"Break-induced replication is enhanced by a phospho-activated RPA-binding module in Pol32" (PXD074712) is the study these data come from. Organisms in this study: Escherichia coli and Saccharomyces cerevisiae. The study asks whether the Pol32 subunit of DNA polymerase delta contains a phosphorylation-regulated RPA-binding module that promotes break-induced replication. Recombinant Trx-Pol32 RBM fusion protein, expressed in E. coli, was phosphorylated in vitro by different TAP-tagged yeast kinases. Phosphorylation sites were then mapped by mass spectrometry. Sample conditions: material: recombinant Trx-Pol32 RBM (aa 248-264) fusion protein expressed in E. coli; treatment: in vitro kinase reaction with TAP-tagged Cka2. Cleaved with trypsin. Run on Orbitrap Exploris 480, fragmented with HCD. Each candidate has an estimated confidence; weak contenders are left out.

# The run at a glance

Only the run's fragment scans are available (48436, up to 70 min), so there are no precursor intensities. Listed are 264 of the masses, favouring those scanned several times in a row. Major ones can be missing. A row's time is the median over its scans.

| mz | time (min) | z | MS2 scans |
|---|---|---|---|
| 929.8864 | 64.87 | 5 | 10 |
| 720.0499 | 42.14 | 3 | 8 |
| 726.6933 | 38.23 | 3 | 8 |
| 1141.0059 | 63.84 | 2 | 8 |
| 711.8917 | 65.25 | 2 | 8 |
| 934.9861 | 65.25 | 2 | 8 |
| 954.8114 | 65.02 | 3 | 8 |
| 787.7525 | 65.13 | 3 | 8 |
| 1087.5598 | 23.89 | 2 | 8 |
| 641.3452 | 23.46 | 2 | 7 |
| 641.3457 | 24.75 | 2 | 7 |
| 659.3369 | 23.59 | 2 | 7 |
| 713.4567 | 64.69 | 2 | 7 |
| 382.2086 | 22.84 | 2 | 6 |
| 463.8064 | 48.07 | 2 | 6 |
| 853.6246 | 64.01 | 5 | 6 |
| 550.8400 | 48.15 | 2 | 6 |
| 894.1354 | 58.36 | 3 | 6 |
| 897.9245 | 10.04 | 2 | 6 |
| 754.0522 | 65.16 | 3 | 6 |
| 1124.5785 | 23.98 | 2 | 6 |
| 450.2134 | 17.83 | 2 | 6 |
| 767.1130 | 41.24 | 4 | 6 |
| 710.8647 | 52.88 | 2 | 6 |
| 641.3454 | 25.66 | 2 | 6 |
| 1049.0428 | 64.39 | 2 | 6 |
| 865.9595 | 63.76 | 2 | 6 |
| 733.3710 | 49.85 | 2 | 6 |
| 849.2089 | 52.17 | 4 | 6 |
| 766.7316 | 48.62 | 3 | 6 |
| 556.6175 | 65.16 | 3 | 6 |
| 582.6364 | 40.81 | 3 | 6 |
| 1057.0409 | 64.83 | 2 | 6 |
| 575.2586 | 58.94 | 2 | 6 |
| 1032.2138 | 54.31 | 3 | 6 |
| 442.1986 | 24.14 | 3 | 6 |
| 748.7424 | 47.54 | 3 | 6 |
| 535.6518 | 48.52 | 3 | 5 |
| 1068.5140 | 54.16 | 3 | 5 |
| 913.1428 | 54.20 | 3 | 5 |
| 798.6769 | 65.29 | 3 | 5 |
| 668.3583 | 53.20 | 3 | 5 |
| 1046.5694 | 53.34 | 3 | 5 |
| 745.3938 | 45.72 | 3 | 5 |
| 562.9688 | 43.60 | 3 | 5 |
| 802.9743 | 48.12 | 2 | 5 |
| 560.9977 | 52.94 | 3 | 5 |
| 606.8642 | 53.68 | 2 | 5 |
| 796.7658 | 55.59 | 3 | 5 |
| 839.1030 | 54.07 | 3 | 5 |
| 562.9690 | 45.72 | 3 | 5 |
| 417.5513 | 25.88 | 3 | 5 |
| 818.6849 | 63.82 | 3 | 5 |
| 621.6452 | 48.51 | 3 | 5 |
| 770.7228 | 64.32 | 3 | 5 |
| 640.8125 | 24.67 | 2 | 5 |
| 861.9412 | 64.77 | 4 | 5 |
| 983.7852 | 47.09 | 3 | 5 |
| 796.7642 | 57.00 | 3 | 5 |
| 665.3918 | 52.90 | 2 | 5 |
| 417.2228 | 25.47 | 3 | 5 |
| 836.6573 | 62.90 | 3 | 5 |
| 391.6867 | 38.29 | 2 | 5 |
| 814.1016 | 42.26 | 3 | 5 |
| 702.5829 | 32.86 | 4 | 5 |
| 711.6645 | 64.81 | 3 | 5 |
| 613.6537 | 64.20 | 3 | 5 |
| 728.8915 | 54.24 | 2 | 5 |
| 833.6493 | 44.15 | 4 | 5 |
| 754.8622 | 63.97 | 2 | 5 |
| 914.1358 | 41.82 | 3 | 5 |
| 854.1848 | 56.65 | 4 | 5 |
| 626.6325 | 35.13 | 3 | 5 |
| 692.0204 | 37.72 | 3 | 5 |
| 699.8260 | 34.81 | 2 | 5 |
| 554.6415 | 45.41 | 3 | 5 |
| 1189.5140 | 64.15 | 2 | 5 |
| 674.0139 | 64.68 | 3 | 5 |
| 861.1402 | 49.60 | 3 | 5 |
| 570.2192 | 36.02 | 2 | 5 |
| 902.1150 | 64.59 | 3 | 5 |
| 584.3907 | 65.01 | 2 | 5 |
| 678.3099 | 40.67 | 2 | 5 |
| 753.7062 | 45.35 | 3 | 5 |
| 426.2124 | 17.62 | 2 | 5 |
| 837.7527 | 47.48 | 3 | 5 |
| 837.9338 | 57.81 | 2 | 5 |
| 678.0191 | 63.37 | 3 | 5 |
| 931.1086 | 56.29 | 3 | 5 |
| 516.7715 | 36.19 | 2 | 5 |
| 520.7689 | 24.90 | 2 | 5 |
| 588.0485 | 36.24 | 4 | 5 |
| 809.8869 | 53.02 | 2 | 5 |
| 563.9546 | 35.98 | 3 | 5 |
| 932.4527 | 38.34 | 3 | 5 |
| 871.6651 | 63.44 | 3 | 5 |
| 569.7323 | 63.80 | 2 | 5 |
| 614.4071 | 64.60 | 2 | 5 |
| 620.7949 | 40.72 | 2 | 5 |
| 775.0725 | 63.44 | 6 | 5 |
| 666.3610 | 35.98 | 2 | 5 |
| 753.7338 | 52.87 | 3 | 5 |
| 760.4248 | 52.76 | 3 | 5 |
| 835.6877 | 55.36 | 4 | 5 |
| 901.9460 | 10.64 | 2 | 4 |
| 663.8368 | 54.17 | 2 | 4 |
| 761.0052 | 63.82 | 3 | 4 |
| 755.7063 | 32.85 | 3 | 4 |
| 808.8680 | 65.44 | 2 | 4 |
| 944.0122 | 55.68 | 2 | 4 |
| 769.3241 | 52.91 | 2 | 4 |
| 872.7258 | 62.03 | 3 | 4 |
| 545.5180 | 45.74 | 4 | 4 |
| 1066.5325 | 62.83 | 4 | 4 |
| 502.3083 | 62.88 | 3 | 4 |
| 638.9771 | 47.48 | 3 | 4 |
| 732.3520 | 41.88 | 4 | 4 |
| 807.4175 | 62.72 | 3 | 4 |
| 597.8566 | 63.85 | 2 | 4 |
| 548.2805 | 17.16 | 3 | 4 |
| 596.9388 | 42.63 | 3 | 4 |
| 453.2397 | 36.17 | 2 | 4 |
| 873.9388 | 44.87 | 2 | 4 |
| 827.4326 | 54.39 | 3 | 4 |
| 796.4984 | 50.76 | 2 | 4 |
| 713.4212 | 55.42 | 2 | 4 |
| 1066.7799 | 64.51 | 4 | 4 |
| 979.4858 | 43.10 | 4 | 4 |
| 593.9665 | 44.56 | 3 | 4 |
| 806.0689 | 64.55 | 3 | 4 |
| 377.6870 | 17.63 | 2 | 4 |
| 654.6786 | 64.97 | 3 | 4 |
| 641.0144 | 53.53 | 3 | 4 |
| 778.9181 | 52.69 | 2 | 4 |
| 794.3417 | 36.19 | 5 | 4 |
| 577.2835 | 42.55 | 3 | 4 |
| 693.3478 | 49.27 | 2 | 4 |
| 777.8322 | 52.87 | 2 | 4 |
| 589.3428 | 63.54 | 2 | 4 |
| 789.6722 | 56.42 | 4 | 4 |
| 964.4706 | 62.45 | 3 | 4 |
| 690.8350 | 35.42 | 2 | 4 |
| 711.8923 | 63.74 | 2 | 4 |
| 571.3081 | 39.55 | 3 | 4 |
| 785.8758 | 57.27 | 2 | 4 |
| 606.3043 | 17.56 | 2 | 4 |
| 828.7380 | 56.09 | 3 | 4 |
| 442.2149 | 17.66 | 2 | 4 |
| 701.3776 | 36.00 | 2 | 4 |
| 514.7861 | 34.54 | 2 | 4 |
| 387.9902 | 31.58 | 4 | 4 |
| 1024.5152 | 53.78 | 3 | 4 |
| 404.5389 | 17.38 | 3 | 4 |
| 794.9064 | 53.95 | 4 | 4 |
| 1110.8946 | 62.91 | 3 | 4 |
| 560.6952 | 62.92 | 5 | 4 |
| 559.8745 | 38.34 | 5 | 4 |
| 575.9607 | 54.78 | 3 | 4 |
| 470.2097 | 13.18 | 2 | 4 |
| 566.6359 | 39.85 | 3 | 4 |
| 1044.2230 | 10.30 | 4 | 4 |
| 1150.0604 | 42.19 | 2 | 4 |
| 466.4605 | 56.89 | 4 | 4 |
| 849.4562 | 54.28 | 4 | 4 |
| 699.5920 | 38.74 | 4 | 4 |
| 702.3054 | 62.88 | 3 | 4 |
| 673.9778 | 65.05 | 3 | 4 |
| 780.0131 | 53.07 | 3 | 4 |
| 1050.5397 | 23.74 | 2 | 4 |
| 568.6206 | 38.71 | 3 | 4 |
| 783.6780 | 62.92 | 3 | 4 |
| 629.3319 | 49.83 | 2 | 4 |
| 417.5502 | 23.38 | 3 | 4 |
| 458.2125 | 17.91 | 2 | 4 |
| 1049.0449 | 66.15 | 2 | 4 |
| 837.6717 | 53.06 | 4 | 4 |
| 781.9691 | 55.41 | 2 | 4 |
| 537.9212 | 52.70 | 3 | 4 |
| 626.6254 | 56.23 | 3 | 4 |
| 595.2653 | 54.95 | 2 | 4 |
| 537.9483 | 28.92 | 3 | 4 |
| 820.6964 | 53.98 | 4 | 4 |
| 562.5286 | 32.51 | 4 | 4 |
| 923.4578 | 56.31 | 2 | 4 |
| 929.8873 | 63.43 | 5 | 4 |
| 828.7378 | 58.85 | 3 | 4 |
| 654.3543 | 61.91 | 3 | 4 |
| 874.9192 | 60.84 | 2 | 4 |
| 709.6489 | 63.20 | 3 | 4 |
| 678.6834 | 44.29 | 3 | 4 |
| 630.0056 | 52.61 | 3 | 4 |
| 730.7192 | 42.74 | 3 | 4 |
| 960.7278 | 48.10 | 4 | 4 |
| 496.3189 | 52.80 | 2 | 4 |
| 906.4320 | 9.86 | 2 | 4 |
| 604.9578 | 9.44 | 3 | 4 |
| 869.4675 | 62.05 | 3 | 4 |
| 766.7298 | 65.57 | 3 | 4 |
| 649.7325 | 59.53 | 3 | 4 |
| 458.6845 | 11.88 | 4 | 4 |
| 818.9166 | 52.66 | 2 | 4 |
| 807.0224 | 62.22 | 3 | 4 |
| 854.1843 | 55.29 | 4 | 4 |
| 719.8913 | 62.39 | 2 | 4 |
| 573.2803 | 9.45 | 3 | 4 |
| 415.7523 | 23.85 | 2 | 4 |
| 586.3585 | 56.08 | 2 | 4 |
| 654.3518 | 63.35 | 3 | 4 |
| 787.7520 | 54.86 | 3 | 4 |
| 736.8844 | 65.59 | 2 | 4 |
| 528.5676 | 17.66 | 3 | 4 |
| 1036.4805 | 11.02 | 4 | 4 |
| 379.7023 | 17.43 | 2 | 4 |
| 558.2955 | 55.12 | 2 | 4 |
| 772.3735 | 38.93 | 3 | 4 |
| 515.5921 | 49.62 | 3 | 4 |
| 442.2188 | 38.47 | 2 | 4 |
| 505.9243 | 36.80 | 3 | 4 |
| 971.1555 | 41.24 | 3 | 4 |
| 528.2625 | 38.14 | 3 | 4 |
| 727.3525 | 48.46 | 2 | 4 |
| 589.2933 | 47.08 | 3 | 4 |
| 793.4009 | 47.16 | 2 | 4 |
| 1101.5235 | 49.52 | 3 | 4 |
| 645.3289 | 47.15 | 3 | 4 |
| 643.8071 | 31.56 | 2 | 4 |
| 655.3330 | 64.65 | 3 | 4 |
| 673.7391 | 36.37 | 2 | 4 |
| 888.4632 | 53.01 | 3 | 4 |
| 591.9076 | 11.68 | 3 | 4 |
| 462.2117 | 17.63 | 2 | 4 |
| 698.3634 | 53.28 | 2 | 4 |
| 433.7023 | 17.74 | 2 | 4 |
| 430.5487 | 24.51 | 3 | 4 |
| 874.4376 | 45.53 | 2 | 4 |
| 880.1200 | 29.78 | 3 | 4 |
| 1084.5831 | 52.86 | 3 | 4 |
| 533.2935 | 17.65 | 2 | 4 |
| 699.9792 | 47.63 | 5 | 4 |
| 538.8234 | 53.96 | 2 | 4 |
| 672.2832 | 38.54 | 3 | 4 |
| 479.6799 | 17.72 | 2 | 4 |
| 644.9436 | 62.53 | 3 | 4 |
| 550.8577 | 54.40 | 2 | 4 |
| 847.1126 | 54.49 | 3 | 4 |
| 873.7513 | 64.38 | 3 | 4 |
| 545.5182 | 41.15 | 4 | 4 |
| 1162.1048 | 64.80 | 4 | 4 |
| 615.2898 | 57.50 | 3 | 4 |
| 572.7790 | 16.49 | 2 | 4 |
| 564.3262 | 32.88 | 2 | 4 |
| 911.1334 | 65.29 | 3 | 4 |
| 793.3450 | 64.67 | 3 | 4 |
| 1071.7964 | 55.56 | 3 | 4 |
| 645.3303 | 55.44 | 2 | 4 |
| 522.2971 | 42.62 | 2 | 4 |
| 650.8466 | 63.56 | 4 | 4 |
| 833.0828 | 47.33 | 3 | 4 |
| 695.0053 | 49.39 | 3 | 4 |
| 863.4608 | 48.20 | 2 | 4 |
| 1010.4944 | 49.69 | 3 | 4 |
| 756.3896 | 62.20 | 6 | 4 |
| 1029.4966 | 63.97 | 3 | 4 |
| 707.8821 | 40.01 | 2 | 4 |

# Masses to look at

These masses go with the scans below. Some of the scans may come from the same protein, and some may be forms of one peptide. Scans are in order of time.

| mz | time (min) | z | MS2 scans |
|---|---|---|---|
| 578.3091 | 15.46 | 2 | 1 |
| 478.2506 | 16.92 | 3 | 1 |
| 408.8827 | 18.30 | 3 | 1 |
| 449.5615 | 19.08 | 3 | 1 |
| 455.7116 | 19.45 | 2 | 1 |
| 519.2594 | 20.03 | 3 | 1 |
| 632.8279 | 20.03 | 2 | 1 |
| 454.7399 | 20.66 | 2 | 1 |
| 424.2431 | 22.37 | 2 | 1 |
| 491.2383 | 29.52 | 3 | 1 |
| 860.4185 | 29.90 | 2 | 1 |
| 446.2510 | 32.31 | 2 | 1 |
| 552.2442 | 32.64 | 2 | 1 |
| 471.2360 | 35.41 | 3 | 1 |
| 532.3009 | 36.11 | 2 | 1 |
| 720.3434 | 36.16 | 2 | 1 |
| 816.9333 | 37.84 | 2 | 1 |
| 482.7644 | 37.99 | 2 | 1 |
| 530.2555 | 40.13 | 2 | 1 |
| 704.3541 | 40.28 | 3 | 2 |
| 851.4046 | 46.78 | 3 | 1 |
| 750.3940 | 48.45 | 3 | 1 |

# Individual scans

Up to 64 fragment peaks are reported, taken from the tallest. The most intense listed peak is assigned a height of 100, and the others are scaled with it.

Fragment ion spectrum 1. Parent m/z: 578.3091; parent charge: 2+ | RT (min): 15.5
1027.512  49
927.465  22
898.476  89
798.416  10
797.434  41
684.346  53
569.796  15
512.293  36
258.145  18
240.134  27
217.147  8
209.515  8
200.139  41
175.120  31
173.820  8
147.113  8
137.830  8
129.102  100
Best candidate: KETLGDVTHR
How sure: high, 99%
Protein: Signal peptidase I (lepB, P00803)
Fragment matches: 175.120 y1+, 240.134 b2-H2O+, 258.145 b2+, 512.293 y4+, 569.796 prec-NH3++, 684.346 y6+, 797.434 y7+, 898.476 y8+, 1027.512 y9+

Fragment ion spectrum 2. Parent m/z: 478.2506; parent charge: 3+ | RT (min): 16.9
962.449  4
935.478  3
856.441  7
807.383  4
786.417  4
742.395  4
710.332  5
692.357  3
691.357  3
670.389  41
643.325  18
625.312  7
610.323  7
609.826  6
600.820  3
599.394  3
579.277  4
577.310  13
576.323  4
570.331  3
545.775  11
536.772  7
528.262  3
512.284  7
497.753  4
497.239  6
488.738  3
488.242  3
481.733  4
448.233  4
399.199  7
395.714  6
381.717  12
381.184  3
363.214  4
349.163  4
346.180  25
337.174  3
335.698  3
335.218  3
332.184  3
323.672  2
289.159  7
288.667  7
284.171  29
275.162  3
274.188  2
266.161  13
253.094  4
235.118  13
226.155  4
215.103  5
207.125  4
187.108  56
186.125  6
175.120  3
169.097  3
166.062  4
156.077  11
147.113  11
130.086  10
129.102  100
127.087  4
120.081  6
Best candidate: DVKPHNVMIDHK
How sure: high, 99%
Protein: Casein kinase II subunit alpha (CKA1, P15790, Saccharomyces cerevisiae)
Fragment matches: 129.102 y1-H2O+, 130.086 y1-NH3+, 147.113 y1+, 187.108 a2+, 207.125 PH-CO internal, 215.103 b2+, 226.155 KP internal, 235.118 PH internal, 253.094 DH internal, 266.161 y2-H2O+, 284.171 y2+, 289.159 b5++, 337.174 b6-H2O++, 346.180 b6++, 349.163 PHN internal, 363.214 KPH internal, 381.184 y3-H2O+, 395.714 b7++, 399.199 y3+, 448.233 PHNV internal, 488.242 y8-H2O++, 488.738 y8-NH3++, 512.284 y4+, 536.772 y9-H2O++, 545.775 y9++, 577.310 b5+, 600.820 y10-H2O++, 609.826 y10++, 610.323 y10++ 13C, 625.312 y5-H2O+, 643.325 y5+, 691.357 b6+, 692.357 PHNVMI internal, 742.395 y6+, 856.441 y7+

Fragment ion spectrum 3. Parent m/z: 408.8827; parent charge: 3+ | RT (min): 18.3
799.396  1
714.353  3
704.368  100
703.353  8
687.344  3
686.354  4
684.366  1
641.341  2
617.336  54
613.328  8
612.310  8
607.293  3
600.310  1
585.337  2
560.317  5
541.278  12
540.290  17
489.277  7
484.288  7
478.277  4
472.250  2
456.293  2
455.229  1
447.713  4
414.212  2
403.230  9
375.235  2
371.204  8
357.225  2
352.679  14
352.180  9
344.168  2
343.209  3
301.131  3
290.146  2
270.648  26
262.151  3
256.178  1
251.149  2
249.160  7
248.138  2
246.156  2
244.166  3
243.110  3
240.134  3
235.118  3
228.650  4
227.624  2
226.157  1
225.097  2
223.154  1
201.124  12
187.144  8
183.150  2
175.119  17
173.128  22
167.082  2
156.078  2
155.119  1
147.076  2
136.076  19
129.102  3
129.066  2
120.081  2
Best candidate: VRDIEADT(-18.01)PAR
How sure: very low, 35%
Protein: Quinone-dependent D-lactate dehydrogenase (dld, P06149), if the peptide is right
Fragment matches: 120.081 b2-NH3++, 175.119 y1+, 246.156 y2+, 256.178 b2+, 343.209 y3+, 371.204 b3+, 456.293 a4+, 484.288 b4+, 541.278 y5+, 585.337 a5+, 612.310 y6+, 613.328 b5+, 684.366 b6+, 799.396 b7+

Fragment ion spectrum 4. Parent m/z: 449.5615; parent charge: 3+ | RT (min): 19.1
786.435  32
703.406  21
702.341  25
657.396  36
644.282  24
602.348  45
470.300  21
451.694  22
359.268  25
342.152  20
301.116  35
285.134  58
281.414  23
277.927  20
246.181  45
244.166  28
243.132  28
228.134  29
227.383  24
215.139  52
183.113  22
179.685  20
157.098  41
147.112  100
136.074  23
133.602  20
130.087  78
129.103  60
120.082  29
Best candidate: FHGTSNTDQLVK
How sure: high, 99%
Protein: Casein kinase II subunit alpha (CKA1, P15790, Saccharomyces cerevisiae)
Fragment matches: 120.082 imm F, 129.103 y1-H2O+, 130.087 y1-NH3+, 147.112 y1+, 244.166 y4++, 246.181 y2+, 285.134 b2+, 342.152 b3+, 359.268 y3+, 470.300 y4-NH3+, 602.348 y5+, 644.282 b6+, 703.406 y6+

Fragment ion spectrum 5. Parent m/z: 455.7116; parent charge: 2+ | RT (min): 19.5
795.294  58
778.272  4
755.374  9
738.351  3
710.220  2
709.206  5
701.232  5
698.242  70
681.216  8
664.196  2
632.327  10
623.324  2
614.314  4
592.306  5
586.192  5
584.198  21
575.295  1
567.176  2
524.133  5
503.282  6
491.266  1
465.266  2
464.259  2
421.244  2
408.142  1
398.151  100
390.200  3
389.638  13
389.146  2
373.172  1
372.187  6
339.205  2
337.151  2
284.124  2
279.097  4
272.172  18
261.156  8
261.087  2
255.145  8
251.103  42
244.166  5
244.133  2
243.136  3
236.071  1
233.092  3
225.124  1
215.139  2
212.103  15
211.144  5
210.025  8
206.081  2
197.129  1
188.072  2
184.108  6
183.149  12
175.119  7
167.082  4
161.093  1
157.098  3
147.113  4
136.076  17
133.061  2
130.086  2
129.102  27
Best candidate: DYEIENK
How sure: fairly high, 95%
Protein: Casein kinase II subunit alpha (CKA1, P15790, Saccharomyces cerevisiae)
Fragment matches: 129.102 y1-H2O+, 130.086 y1-NH3+, 136.076 imm Y, 147.113 y1+, 243.136 y4-H2O++, 244.133 y2-NH3+, 251.103 a2+, 261.087 b2-H2O+, 261.156 y2+, 279.097 b2+, 372.187 y3-H2O+, 373.172 y3-NH3+, 390.200 y3+, 408.142 b3+, 503.282 y4+, 614.314 y5-H2O+, 632.327 y5+

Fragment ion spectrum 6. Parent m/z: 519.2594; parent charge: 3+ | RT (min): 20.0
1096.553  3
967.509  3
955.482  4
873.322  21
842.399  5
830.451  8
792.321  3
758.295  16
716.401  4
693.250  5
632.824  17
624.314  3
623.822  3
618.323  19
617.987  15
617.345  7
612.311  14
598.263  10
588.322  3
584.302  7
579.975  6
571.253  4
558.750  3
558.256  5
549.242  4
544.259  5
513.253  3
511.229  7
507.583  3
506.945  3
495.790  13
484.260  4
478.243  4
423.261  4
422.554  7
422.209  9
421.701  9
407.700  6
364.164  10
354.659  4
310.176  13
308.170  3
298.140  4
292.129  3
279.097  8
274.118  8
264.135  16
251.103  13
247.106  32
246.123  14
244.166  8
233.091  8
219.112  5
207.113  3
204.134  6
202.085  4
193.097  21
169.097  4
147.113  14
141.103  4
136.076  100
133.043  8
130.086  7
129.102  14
Best candidate: QYPAEHNVGHLYK
How sure: high, 99%
Protein: Quinone-dependent D-lactate dehydrogenase (dld, P06149)
Fragment matches: 129.102 y1-H2O+, 130.086 y1-NH3+, 136.076 imm Y, 141.103 PA-CO internal, 147.113 y1+, 169.097 PA internal, 264.135 a2+, 274.118 b2-H2O+, 292.129 b2+, 298.140 PAE internal, 308.170 GHL internal, 310.176 y2+, 354.659 b6-H2O++, 423.261 y3+, 484.260 y8++, 513.253 prec-H2O+++, 549.242 PAEHN internal, 558.256 b10-H2O++, 558.750 b10-NH3++, 571.253 b5-H2O+, 584.302 y10++, 617.345 y5+, 623.822 y11-H2O++, 624.314 y11-NH3++, 632.824 y11++, 716.401 y6+, 830.451 y7+, 967.509 y8+, 1096.553 y9+

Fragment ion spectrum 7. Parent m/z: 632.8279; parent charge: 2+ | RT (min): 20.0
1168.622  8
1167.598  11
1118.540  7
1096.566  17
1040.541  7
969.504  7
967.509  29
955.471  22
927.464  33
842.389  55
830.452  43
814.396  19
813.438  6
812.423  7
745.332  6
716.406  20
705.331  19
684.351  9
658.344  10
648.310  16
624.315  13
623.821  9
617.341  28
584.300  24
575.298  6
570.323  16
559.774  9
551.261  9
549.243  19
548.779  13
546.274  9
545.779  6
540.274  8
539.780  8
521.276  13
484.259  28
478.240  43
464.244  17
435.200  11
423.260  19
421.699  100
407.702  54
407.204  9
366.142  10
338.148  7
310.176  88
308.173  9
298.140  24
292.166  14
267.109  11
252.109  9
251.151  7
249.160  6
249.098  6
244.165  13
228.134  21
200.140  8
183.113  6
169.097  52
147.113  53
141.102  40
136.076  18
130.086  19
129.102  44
Compared with scan 6, this peptide measures about 291.12 Da lighter. The peaks in common include that scan's y3+, y5+, y6+, y7+, y8+, y8++, y9+ and y10++.
Best candidate: PAEHNVGHLYK
How sure: high, 99%
Protein: Quinone-dependent D-lactate dehydrogenase (dld, P06149)
Fragment matches: 129.102 y1-H2O+, 130.086 y1-NH3+, 136.076 imm Y, 141.102 a2+, 147.113 y1+, 169.097 b2+, 249.098 EH-H2O internal, 251.151 HL internal, 252.109 HN internal, 267.109 EH internal, 292.166 y2-H2O+, 298.140 b3+, 308.173 GHL internal, 310.176 y2+, 338.148 AEH internal, 407.204 a4+, 421.699 b8++, 423.260 y3+, 435.200 b4+, 478.240 b9++, 484.259 y8++, 539.780 y9-H2O++, 540.274 y9-NH3++, 548.779 y9++, 549.243 b5+, 551.261 b10-NH3++, 559.774 b10++, 575.298 y10-H2O++, 584.300 y10++, 617.341 y5+, 623.821 prec-H2O++, 624.315 prec-NH3++, 648.310 b6+, 705.331 b7+, 716.406 y6+, 814.396 a8+, 830.452 y7+, 842.389 b8+, 955.471 b9+, 967.509 y8+, 1096.566 y9+, 1118.540 b10+, 1167.598 y10+

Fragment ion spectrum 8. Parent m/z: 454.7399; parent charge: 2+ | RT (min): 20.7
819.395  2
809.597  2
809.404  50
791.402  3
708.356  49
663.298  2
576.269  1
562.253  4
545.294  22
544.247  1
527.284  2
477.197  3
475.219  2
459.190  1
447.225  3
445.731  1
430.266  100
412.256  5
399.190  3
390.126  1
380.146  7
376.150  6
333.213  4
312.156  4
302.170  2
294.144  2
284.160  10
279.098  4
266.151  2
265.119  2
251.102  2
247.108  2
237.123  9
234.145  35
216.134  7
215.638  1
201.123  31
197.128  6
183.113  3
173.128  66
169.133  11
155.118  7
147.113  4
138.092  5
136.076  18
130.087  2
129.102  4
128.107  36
Best candidate: VTYDPVSK
How sure: high, 99%
Protein: Signal peptidase I (lepB, P00803)
Fragment matches: 129.102 y1-H2O+, 130.087 y1-NH3+, 136.076 imm Y, 147.113 y1+, 169.133 PV-CO internal, 173.128 a2+, 183.113 b2-H2O+, 197.128 PV internal, 201.123 b2+, 215.638 y4++, 216.134 y2-H2O+, 234.145 y2+, 237.123 TY-CO internal, 247.108 TY-H2O internal, 251.102 YD-CO internal, 265.119 TY internal, 266.151 PVS-H2O internal, 279.098 YD internal, 284.160 PVS internal, 312.156 DPV internal, 333.213 y3+, 376.150 YDP internal, 380.146 TYD internal, 399.190 DPVS internal, 412.256 y4-H2O+, 430.266 y4+, 445.731 prec-H2O++, 475.219 YDPV internal, 477.197 TYDP internal, 527.284 y5-H2O+, 545.294 y5+, 576.269 b5+, 708.356 y6+, 809.404 y7+

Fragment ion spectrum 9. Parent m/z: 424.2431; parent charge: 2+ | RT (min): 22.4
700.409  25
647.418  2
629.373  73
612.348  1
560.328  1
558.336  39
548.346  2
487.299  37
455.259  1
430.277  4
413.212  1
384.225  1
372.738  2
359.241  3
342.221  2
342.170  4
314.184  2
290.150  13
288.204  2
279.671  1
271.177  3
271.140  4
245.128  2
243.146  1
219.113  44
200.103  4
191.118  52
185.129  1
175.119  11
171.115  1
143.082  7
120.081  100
Best candidate: FAAAGAAIR
How sure: high, 99%
Protein: Quinone-dependent D-lactate dehydrogenase (dld, P06149)
Fragment matches: 120.081 imm F, 143.082 AA internal, 175.119 y1+, 185.129 AI internal, 191.118 a2+, 200.103 AAG internal, 219.113 b2+, 271.140 AAAG internal, 271.177 y2-NH3+, 279.671 y6++, 288.204 y2+, 290.150 b3+, 359.241 y3+, 430.277 y4+, 487.299 y5+, 558.336 y6+, 612.348 y7-NH3+, 629.373 y7+, 700.409 y8+

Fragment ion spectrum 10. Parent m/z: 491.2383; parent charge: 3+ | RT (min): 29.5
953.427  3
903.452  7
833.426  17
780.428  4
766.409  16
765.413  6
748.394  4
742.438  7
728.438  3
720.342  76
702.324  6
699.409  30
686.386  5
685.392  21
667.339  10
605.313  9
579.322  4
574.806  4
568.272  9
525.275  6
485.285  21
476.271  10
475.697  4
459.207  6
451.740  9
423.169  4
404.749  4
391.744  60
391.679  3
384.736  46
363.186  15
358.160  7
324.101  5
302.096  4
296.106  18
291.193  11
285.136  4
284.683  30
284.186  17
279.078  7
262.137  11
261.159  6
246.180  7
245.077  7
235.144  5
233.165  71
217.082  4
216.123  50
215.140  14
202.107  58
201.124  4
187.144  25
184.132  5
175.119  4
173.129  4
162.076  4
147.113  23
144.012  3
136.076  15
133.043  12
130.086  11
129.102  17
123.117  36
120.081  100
Best candidate: C(+57.02)YVFHQDYIVK
How sure: fairly high, 95%
Protein: Quinone-dependent D-lactate dehydrogenase (dld, P06149)
Fragment matches: 120.081 imm F, 129.102 y1-H2O+, 130.086 y1-NH3+, 133.043 a1+, 136.076 imm Y, 147.113 y1+, 246.180 y2+, 296.106 a2+, 324.101 b2+, 423.169 b3+, 451.740 y7++, 475.697 b7++, 525.275 y8++, 574.806 y9++, 748.394 y6-NH3+, 765.413 y6+

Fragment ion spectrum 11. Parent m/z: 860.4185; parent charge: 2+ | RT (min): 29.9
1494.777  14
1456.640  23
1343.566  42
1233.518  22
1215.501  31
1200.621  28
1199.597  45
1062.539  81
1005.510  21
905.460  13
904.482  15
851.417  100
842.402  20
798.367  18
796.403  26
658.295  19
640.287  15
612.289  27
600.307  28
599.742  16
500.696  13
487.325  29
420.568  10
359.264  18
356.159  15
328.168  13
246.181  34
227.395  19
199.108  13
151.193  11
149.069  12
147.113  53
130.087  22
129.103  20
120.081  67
Compared with scan 4, the neutral mass is about 373.16 Da heavier. Recurring here: that scan's y1+, y2+ and y3+. Moved by the same mass: scan 4's b2+ to 658.295 (b5+ here).
Best candidate: EPFFHGTSNTDQLVK
How sure: high, 99%
Protein: Casein kinase II subunit alpha (CKA1, P15790, Saccharomyces cerevisiae)
Fragment matches: 120.081 imm F, 129.103 y1-H2O+, 130.087 y1-NH3+, 147.113 y1+, 199.108 a2+, 246.181 y2+, 356.159 b3-H2O+, 359.264 y3+, 487.325 y4+, 600.307 y11++, 640.287 b5-H2O+, 658.295 b5+, 798.367 b7-H2O+, 851.417 prec-H2O++, 904.482 y8+, 1005.510 y9+, 1062.539 y10+, 1199.597 y11+, 1215.501 b11-H2O+, 1233.518 b11+, 1343.566 b12-H2O+, 1456.640 b13-H2O+

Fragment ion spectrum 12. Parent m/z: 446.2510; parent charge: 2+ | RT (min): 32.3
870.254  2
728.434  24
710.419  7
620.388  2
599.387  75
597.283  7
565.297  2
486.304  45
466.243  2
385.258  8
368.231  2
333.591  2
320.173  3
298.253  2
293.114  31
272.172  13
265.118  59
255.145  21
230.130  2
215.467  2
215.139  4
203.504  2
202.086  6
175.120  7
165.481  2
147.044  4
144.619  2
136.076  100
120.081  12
Best candidate: YEITLPR
How sure: high, 99%
Protein: Casein kinase II subunit alpha (CKA1, P15790, Saccharomyces cerevisiae)
Fragment matches: 136.076 imm Y, 175.120 y1+, 215.139 IT internal, 255.145 y2-NH3+, 265.118 a2+, 272.172 y2+, 293.114 b2+, 368.231 y3-NH3+, 385.258 y3+, 486.304 y4+, 599.387 y5+, 710.419 y6-H2O+, 728.434 y6+

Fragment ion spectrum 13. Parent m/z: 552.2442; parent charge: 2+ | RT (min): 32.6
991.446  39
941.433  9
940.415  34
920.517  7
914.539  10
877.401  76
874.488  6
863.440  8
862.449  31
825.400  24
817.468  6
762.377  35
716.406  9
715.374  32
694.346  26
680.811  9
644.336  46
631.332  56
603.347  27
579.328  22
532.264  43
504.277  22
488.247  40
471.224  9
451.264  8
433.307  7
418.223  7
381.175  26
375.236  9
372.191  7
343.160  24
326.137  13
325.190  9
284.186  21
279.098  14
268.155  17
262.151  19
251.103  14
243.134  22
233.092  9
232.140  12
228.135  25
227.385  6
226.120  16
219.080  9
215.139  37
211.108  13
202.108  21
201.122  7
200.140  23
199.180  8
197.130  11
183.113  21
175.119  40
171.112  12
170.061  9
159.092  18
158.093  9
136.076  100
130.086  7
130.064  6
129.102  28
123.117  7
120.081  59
Best candidate: YDMDQYIR
How sure: high, 99%
Protein: Casein kinase II subunit alpha (CKA1, P15790, Saccharomyces cerevisiae)
Fragment matches: 136.076 imm Y, 158.093 y1-NH3+, 175.119 y1+, 251.103 a2+, 279.098 b2+, 451.264 y3+, 579.328 y4+, 694.346 y5+, 825.400 y6+, 940.415 y7+

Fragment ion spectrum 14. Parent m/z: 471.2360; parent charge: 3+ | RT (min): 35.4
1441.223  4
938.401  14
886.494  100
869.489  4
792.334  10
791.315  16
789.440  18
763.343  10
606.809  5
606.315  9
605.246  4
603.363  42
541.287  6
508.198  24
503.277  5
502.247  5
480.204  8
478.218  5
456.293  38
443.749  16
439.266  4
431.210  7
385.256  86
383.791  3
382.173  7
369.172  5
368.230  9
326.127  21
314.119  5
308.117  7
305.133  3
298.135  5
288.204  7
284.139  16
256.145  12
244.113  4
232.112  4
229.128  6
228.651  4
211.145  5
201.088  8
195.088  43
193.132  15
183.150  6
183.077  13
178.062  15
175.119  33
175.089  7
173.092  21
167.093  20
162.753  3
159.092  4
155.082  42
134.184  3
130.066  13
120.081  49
Best candidate: EAMGHPWFAPIR
How sure: high, 99%
Protein: Casein kinase II subunit alpha (CKA1, P15790, Saccharomyces cerevisiae)
Fragment matches: 120.081 imm F, 159.092 imm W, 167.093 GH-CO internal, 173.092 a2+, 175.119 y1+, 183.077 b2-H2O+, 183.150 PI-CO internal, 193.132 y3++, 195.088 GH internal, 201.088 b2+, 211.145 PI internal, 228.651 y4++, 256.145 PW-CO internal, 284.139 PW internal, 288.204 y2+, 314.119 b3-H2O+, 326.127 MGH internal, 368.230 y3-NH3+, 385.256 y3+, 431.210 PWF internal, 439.266 y4-NH3+, 443.749 y7++, 456.293 y4+, 478.218 GHPW internal, 502.247 PWFA internal, 508.198 b5-H2O+, 603.363 y5+, 605.246 b6-H2O+, 606.315 y10++, 789.440 y6+, 886.494 y7+, 938.401 b8-H2O+

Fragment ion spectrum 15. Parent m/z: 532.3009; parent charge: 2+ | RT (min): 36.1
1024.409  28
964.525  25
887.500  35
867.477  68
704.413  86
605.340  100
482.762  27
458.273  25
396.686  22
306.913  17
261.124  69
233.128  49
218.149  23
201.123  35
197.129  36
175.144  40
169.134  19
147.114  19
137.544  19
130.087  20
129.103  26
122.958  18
Best candidate: VPYVFVPSR
How sure: high, 99%
Protein: 13 kDa ribonucleoprotein-associated protein (SNU13, P39990, Saccharomyces cerevisiae)
Fragment matches: 169.134 a2+, 197.129 b2+, 233.128 PY-CO internal, 261.124 PY internal, 458.273 y4+, 482.762 y8++, 605.340 y5+, 704.413 y6+, 867.477 y7+, 964.525 y8+

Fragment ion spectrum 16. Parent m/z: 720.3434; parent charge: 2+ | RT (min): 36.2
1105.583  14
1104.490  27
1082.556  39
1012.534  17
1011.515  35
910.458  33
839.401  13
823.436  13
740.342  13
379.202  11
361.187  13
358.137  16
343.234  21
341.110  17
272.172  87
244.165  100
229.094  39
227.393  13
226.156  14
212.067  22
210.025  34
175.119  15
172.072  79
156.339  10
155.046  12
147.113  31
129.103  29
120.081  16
Best candidate: NGGEATSGFFEVPK
How sure: high, 99%
Protein: Signal peptidase I (lepB, P00803)
Fragment matches: 120.081 imm F, 129.103 y1-H2O+, 147.113 y1+, 155.046 b2-NH3+, 172.072 b2+, 212.067 b3-NH3+, 226.156 y2-H2O+, 229.094 b3+, 244.165 y2+, 341.110 b4-NH3+, 343.234 y3+, 358.137 b4+, 823.436 y7+, 1011.515 y9+, 1082.556 y10+

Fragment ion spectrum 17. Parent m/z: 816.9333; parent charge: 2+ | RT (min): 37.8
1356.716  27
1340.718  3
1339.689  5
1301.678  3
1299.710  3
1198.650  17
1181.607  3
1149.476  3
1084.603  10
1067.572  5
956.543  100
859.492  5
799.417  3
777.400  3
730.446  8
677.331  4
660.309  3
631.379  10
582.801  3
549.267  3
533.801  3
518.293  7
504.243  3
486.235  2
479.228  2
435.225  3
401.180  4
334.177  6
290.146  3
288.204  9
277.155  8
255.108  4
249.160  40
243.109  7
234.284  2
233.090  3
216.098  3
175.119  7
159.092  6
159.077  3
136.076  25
Best candidate: YIGTNQPEVLTEIR
How sure: high, 99%
Protein: Quinone-dependent D-lactate dehydrogenase (dld, P06149)
Fragment matches: 136.076 imm Y, 159.077 GT internal, 175.119 y1+, 216.098 TN internal, 243.109 NQ internal, 249.160 a2+, 277.155 b2+, 288.204 y2+, 334.177 b3+, 401.180 GTNQ internal, 435.225 b4+, 518.293 y4+, 533.801 y9-H2O++, 549.267 b5+, 631.379 y5+, 677.331 b6+, 730.446 y6+, 859.492 y7+, 956.543 y8+, 1067.572 y9-NH3+, 1084.603 y9+, 1181.607 y10-NH3+, 1198.650 y10+, 1339.689 y12-NH3+, 1356.716 y12+

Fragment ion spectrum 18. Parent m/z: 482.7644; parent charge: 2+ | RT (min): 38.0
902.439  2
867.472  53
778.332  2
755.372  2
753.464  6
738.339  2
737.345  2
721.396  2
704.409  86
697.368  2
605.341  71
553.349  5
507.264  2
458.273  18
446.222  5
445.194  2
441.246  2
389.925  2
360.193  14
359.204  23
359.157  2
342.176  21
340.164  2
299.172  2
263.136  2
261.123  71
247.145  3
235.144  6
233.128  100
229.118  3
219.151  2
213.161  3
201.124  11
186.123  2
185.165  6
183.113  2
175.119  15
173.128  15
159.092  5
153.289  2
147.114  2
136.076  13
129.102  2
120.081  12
Compared with scan 15, this peptide measures about 99.07 Da lighter. The peaks in common include that scan's y4+, y5+, y6+ and y7+.
Best candidate: PYVFVPSR
How sure: high, 99%
Protein: 13 kDa ribonucleoprotein-associated protein (SNU13, P39990, Saccharomyces cerevisiae)
Fragment matches: 120.081 imm F, 136.076 imm Y, 175.119 y1+, 219.151 VF-CO internal, 233.128 a2+, 247.145 VF internal, 261.123 b2+, 359.204 y3+, 360.193 b3+, 441.246 y4-NH3+, 458.273 y4+, 507.264 b4+, 605.341 y5+, 704.409 y6+, 867.472 y7+

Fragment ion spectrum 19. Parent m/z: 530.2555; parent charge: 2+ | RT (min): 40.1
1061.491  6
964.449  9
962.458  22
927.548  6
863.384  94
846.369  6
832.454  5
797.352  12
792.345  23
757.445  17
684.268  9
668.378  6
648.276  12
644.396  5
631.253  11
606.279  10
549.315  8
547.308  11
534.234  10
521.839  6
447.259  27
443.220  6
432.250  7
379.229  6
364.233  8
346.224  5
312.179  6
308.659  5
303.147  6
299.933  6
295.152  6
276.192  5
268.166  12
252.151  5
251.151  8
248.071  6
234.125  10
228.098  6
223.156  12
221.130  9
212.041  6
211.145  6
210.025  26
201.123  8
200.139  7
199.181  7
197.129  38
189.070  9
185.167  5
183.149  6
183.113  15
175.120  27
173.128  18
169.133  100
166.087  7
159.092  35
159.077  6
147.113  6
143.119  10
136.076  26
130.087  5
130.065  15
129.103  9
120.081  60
Best candidate: PVAGEYMHR
How sure: high, 99%
Protein: Quinone-dependent D-lactate dehydrogenase (dld, P06149)
Fragment matches: 136.076 imm Y, 169.133 a2+, 175.120 y1+, 197.129 b2+, 268.166 b3+, 295.152 y2-NH3+, 312.179 y2+, 443.220 y3+, 606.279 y4+, 792.345 y6+, 863.384 y7+, 962.458 y8+

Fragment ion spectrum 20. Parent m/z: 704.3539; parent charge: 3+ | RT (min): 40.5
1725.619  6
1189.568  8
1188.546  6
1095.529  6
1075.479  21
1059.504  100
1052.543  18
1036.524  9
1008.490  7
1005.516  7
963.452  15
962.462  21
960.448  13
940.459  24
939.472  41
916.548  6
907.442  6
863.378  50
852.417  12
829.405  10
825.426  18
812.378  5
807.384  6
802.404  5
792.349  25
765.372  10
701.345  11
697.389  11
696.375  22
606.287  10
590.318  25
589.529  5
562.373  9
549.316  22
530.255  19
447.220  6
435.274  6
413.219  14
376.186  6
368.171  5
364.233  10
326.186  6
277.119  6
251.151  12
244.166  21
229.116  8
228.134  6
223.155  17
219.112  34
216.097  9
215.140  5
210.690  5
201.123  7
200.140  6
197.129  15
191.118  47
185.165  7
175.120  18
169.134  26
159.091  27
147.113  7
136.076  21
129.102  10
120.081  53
Compared with scan 19, the neutral mass is about 1051.54 Da heavier. Shared peaks include scan 19's y1+, y4+, y6+, y7+ and y8+.
Best candidate: HILANFENLPVAGEYMHR
How sure: high, 99%
Protein: Quinone-dependent D-lactate dehydrogenase (dld, P06149)
Fragment matches: 120.081 imm F, 136.076 imm Y, 169.134 PV-CO internal, 175.120 y1+, 197.129 PV internal, 200.140 NL-CO internal, 223.155 a2+, 228.134 NL internal, 251.151 b2+, 277.119 FE internal, 364.233 b3+, 368.171 y5++, 413.219 b7++, 435.274 b4+, 530.255 y9++, 549.316 b5+, 606.287 y4+, 696.375 b6+, 792.349 y6+, 825.426 b7+, 863.378 y7+, 939.472 b8+, 960.448 b17-NH3++, 962.462 y8+, 1052.543 b9+, 1059.504 y9+

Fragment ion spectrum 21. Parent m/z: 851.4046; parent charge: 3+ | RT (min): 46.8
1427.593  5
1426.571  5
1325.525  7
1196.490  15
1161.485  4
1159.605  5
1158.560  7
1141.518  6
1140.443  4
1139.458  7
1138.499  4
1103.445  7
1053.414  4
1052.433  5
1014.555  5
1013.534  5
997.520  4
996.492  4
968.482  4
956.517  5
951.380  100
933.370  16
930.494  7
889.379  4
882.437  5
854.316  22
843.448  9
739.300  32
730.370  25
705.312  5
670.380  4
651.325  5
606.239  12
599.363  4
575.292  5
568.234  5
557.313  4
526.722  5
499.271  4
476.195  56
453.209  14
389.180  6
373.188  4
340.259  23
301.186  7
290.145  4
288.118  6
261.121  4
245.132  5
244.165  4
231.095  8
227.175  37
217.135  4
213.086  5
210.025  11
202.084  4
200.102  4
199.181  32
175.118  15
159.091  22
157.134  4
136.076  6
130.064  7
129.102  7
Best candidate: IILMQAANTGLTEGSTPN(+0.98)GNDYDR
How sure: high, 99%
Protein: Quinone-dependent D-lactate dehydrogenase (dld, P06149)
Fragment matches: 136.076 imm Y, 175.118 y1+, 199.181 a2+, 200.102 QA internal, 213.086 PN(+0.98) internal, 217.135 LM-CO internal, 227.175 b2+, 245.132 LM internal, 288.118 TEG internal, 290.145 y2+, 340.259 b3+, 373.188 LMQ internal, 453.209 y3+, 476.195 y8++, 526.722 y9++, 568.234 y4+, 599.363 b5+, 739.300 y6+, 854.316 y7+, 933.370 y8-H2O+, 951.380 y8+, 956.517 b9+, 1013.534 b10+, 1052.433 y9+, 1139.458 y10+, 1196.490 y11+, 1325.525 y12+, 1426.571 y13+

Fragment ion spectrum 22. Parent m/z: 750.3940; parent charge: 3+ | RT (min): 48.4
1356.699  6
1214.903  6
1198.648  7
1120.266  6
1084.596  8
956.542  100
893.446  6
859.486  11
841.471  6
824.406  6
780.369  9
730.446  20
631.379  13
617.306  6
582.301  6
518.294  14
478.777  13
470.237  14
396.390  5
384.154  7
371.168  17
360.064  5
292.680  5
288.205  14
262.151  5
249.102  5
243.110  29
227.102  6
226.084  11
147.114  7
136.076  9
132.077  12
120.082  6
Relative to scan 17, the neutral mass is about 616.31 Da heavier. The peaks in common include that scan's y4+, y5+, y6+, y7+, y8+, y9+, y10+ and y12+. Shifted by that mass: that scan's b2+ to 893.446 (b7+ here).
Best candidate: NQQVFYIGTNQPEVLTEIR
How sure: fairly high, 90%
Protein: Quinone-dependent D-lactate dehydrogenase (dld, P06149)
Fragment matches: 120.082 imm F, 136.076 imm Y, 226.084 b2-NH3+, 227.102 PE internal, 243.110 b2+, 288.205 y2+, 371.168 b3+, 470.237 b4+, 478.777 y8++, 518.294 y4+, 617.306 b5+, 631.379 y5+, 730.446 y6+, 780.369 b6+, 841.471 y7-H2O+, 859.486 y7+, 893.446 b7+, 956.542 y8+, 1084.596 y9+, 1198.648 y10+, 1356.699 y12+

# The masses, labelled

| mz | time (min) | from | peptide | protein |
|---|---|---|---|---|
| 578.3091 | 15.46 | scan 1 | KETLGDVTHR | lepB |
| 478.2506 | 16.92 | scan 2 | DVKPHNVMIDHK | CKA1 |
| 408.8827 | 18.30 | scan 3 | VRDIEADT(-18.01)PAR (only a guess) | dld, if the peptide is right |
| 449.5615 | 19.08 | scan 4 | FHGTSNTDQLVK | CKA1 |
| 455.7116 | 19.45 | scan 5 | DYEIENK | CKA1 |
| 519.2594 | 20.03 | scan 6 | QYPAEHNVGHLYK | dld |
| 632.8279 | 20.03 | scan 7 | PAEHNVGHLYK | dld |
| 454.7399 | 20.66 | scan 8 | VTYDPVSK | lepB |
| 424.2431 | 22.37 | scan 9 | FAAAGAAIR | dld |
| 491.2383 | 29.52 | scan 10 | C(+57.02)YVFHQDYIVK | dld |
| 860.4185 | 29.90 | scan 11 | EPFFHGTSNTDQLVK | CKA1 |
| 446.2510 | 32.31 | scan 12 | YEITLPR | CKA1 |
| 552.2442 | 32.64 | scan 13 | YDMDQYIR | CKA1 |
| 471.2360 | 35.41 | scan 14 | EAMGHPWFAPIR | CKA1 |
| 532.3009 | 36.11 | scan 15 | VPYVFVPSR | SNU13 |
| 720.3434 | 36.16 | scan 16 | NGGEATSGFFEVPK | lepB |
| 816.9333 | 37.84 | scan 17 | YIGTNQPEVLTEIR | dld |
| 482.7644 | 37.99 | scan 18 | PYVFVPSR | SNU13 |
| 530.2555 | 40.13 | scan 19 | PVAGEYMHR | dld |
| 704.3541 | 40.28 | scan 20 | HILANFENLPVAGEYMHR | dld |
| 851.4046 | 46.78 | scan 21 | IILMQAANTGLTEGSTPN(+0.98)GNDYDR | dld |
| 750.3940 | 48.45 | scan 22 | NQQVFYIGTNQPEVLTEIR | dld |

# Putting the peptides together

- Scans 1, 8 and 16: 3 peptides of Signal peptidase I (lepB, P00803). These scans cover residues 156-163, 201-214 and 228-237 of its 324 residues.
- Scans 2, 4, 5, 11, 12, 13 and 14: 7 peptides of Casein kinase II subunit alpha (CKA1, P15790, Saccharomyces cerevisiae). These scans cover residues 39-45, 195-206, 269-283, 300-306, 309-316 and 356-367 of its 372 residues.
- Scans 6, 7, 9, 10, 17, 19, 20, 21 and 22: 9 peptides of Quinone-dependent D-lactate dehydrogenase (dld, P06149). These scans cover residues 71-94, 275-293, 295-312, 435-443, 492-502 and 524-536 of its 571 residues. Scan 3 may belong here too.
- Scans 15 and 18: 2 peptides of 13 kDa ribonucleoprotein-associated protein (SNU13, P39990, Saccharomyces cerevisiae). These scans cover residues 76-84 of its 126 residues.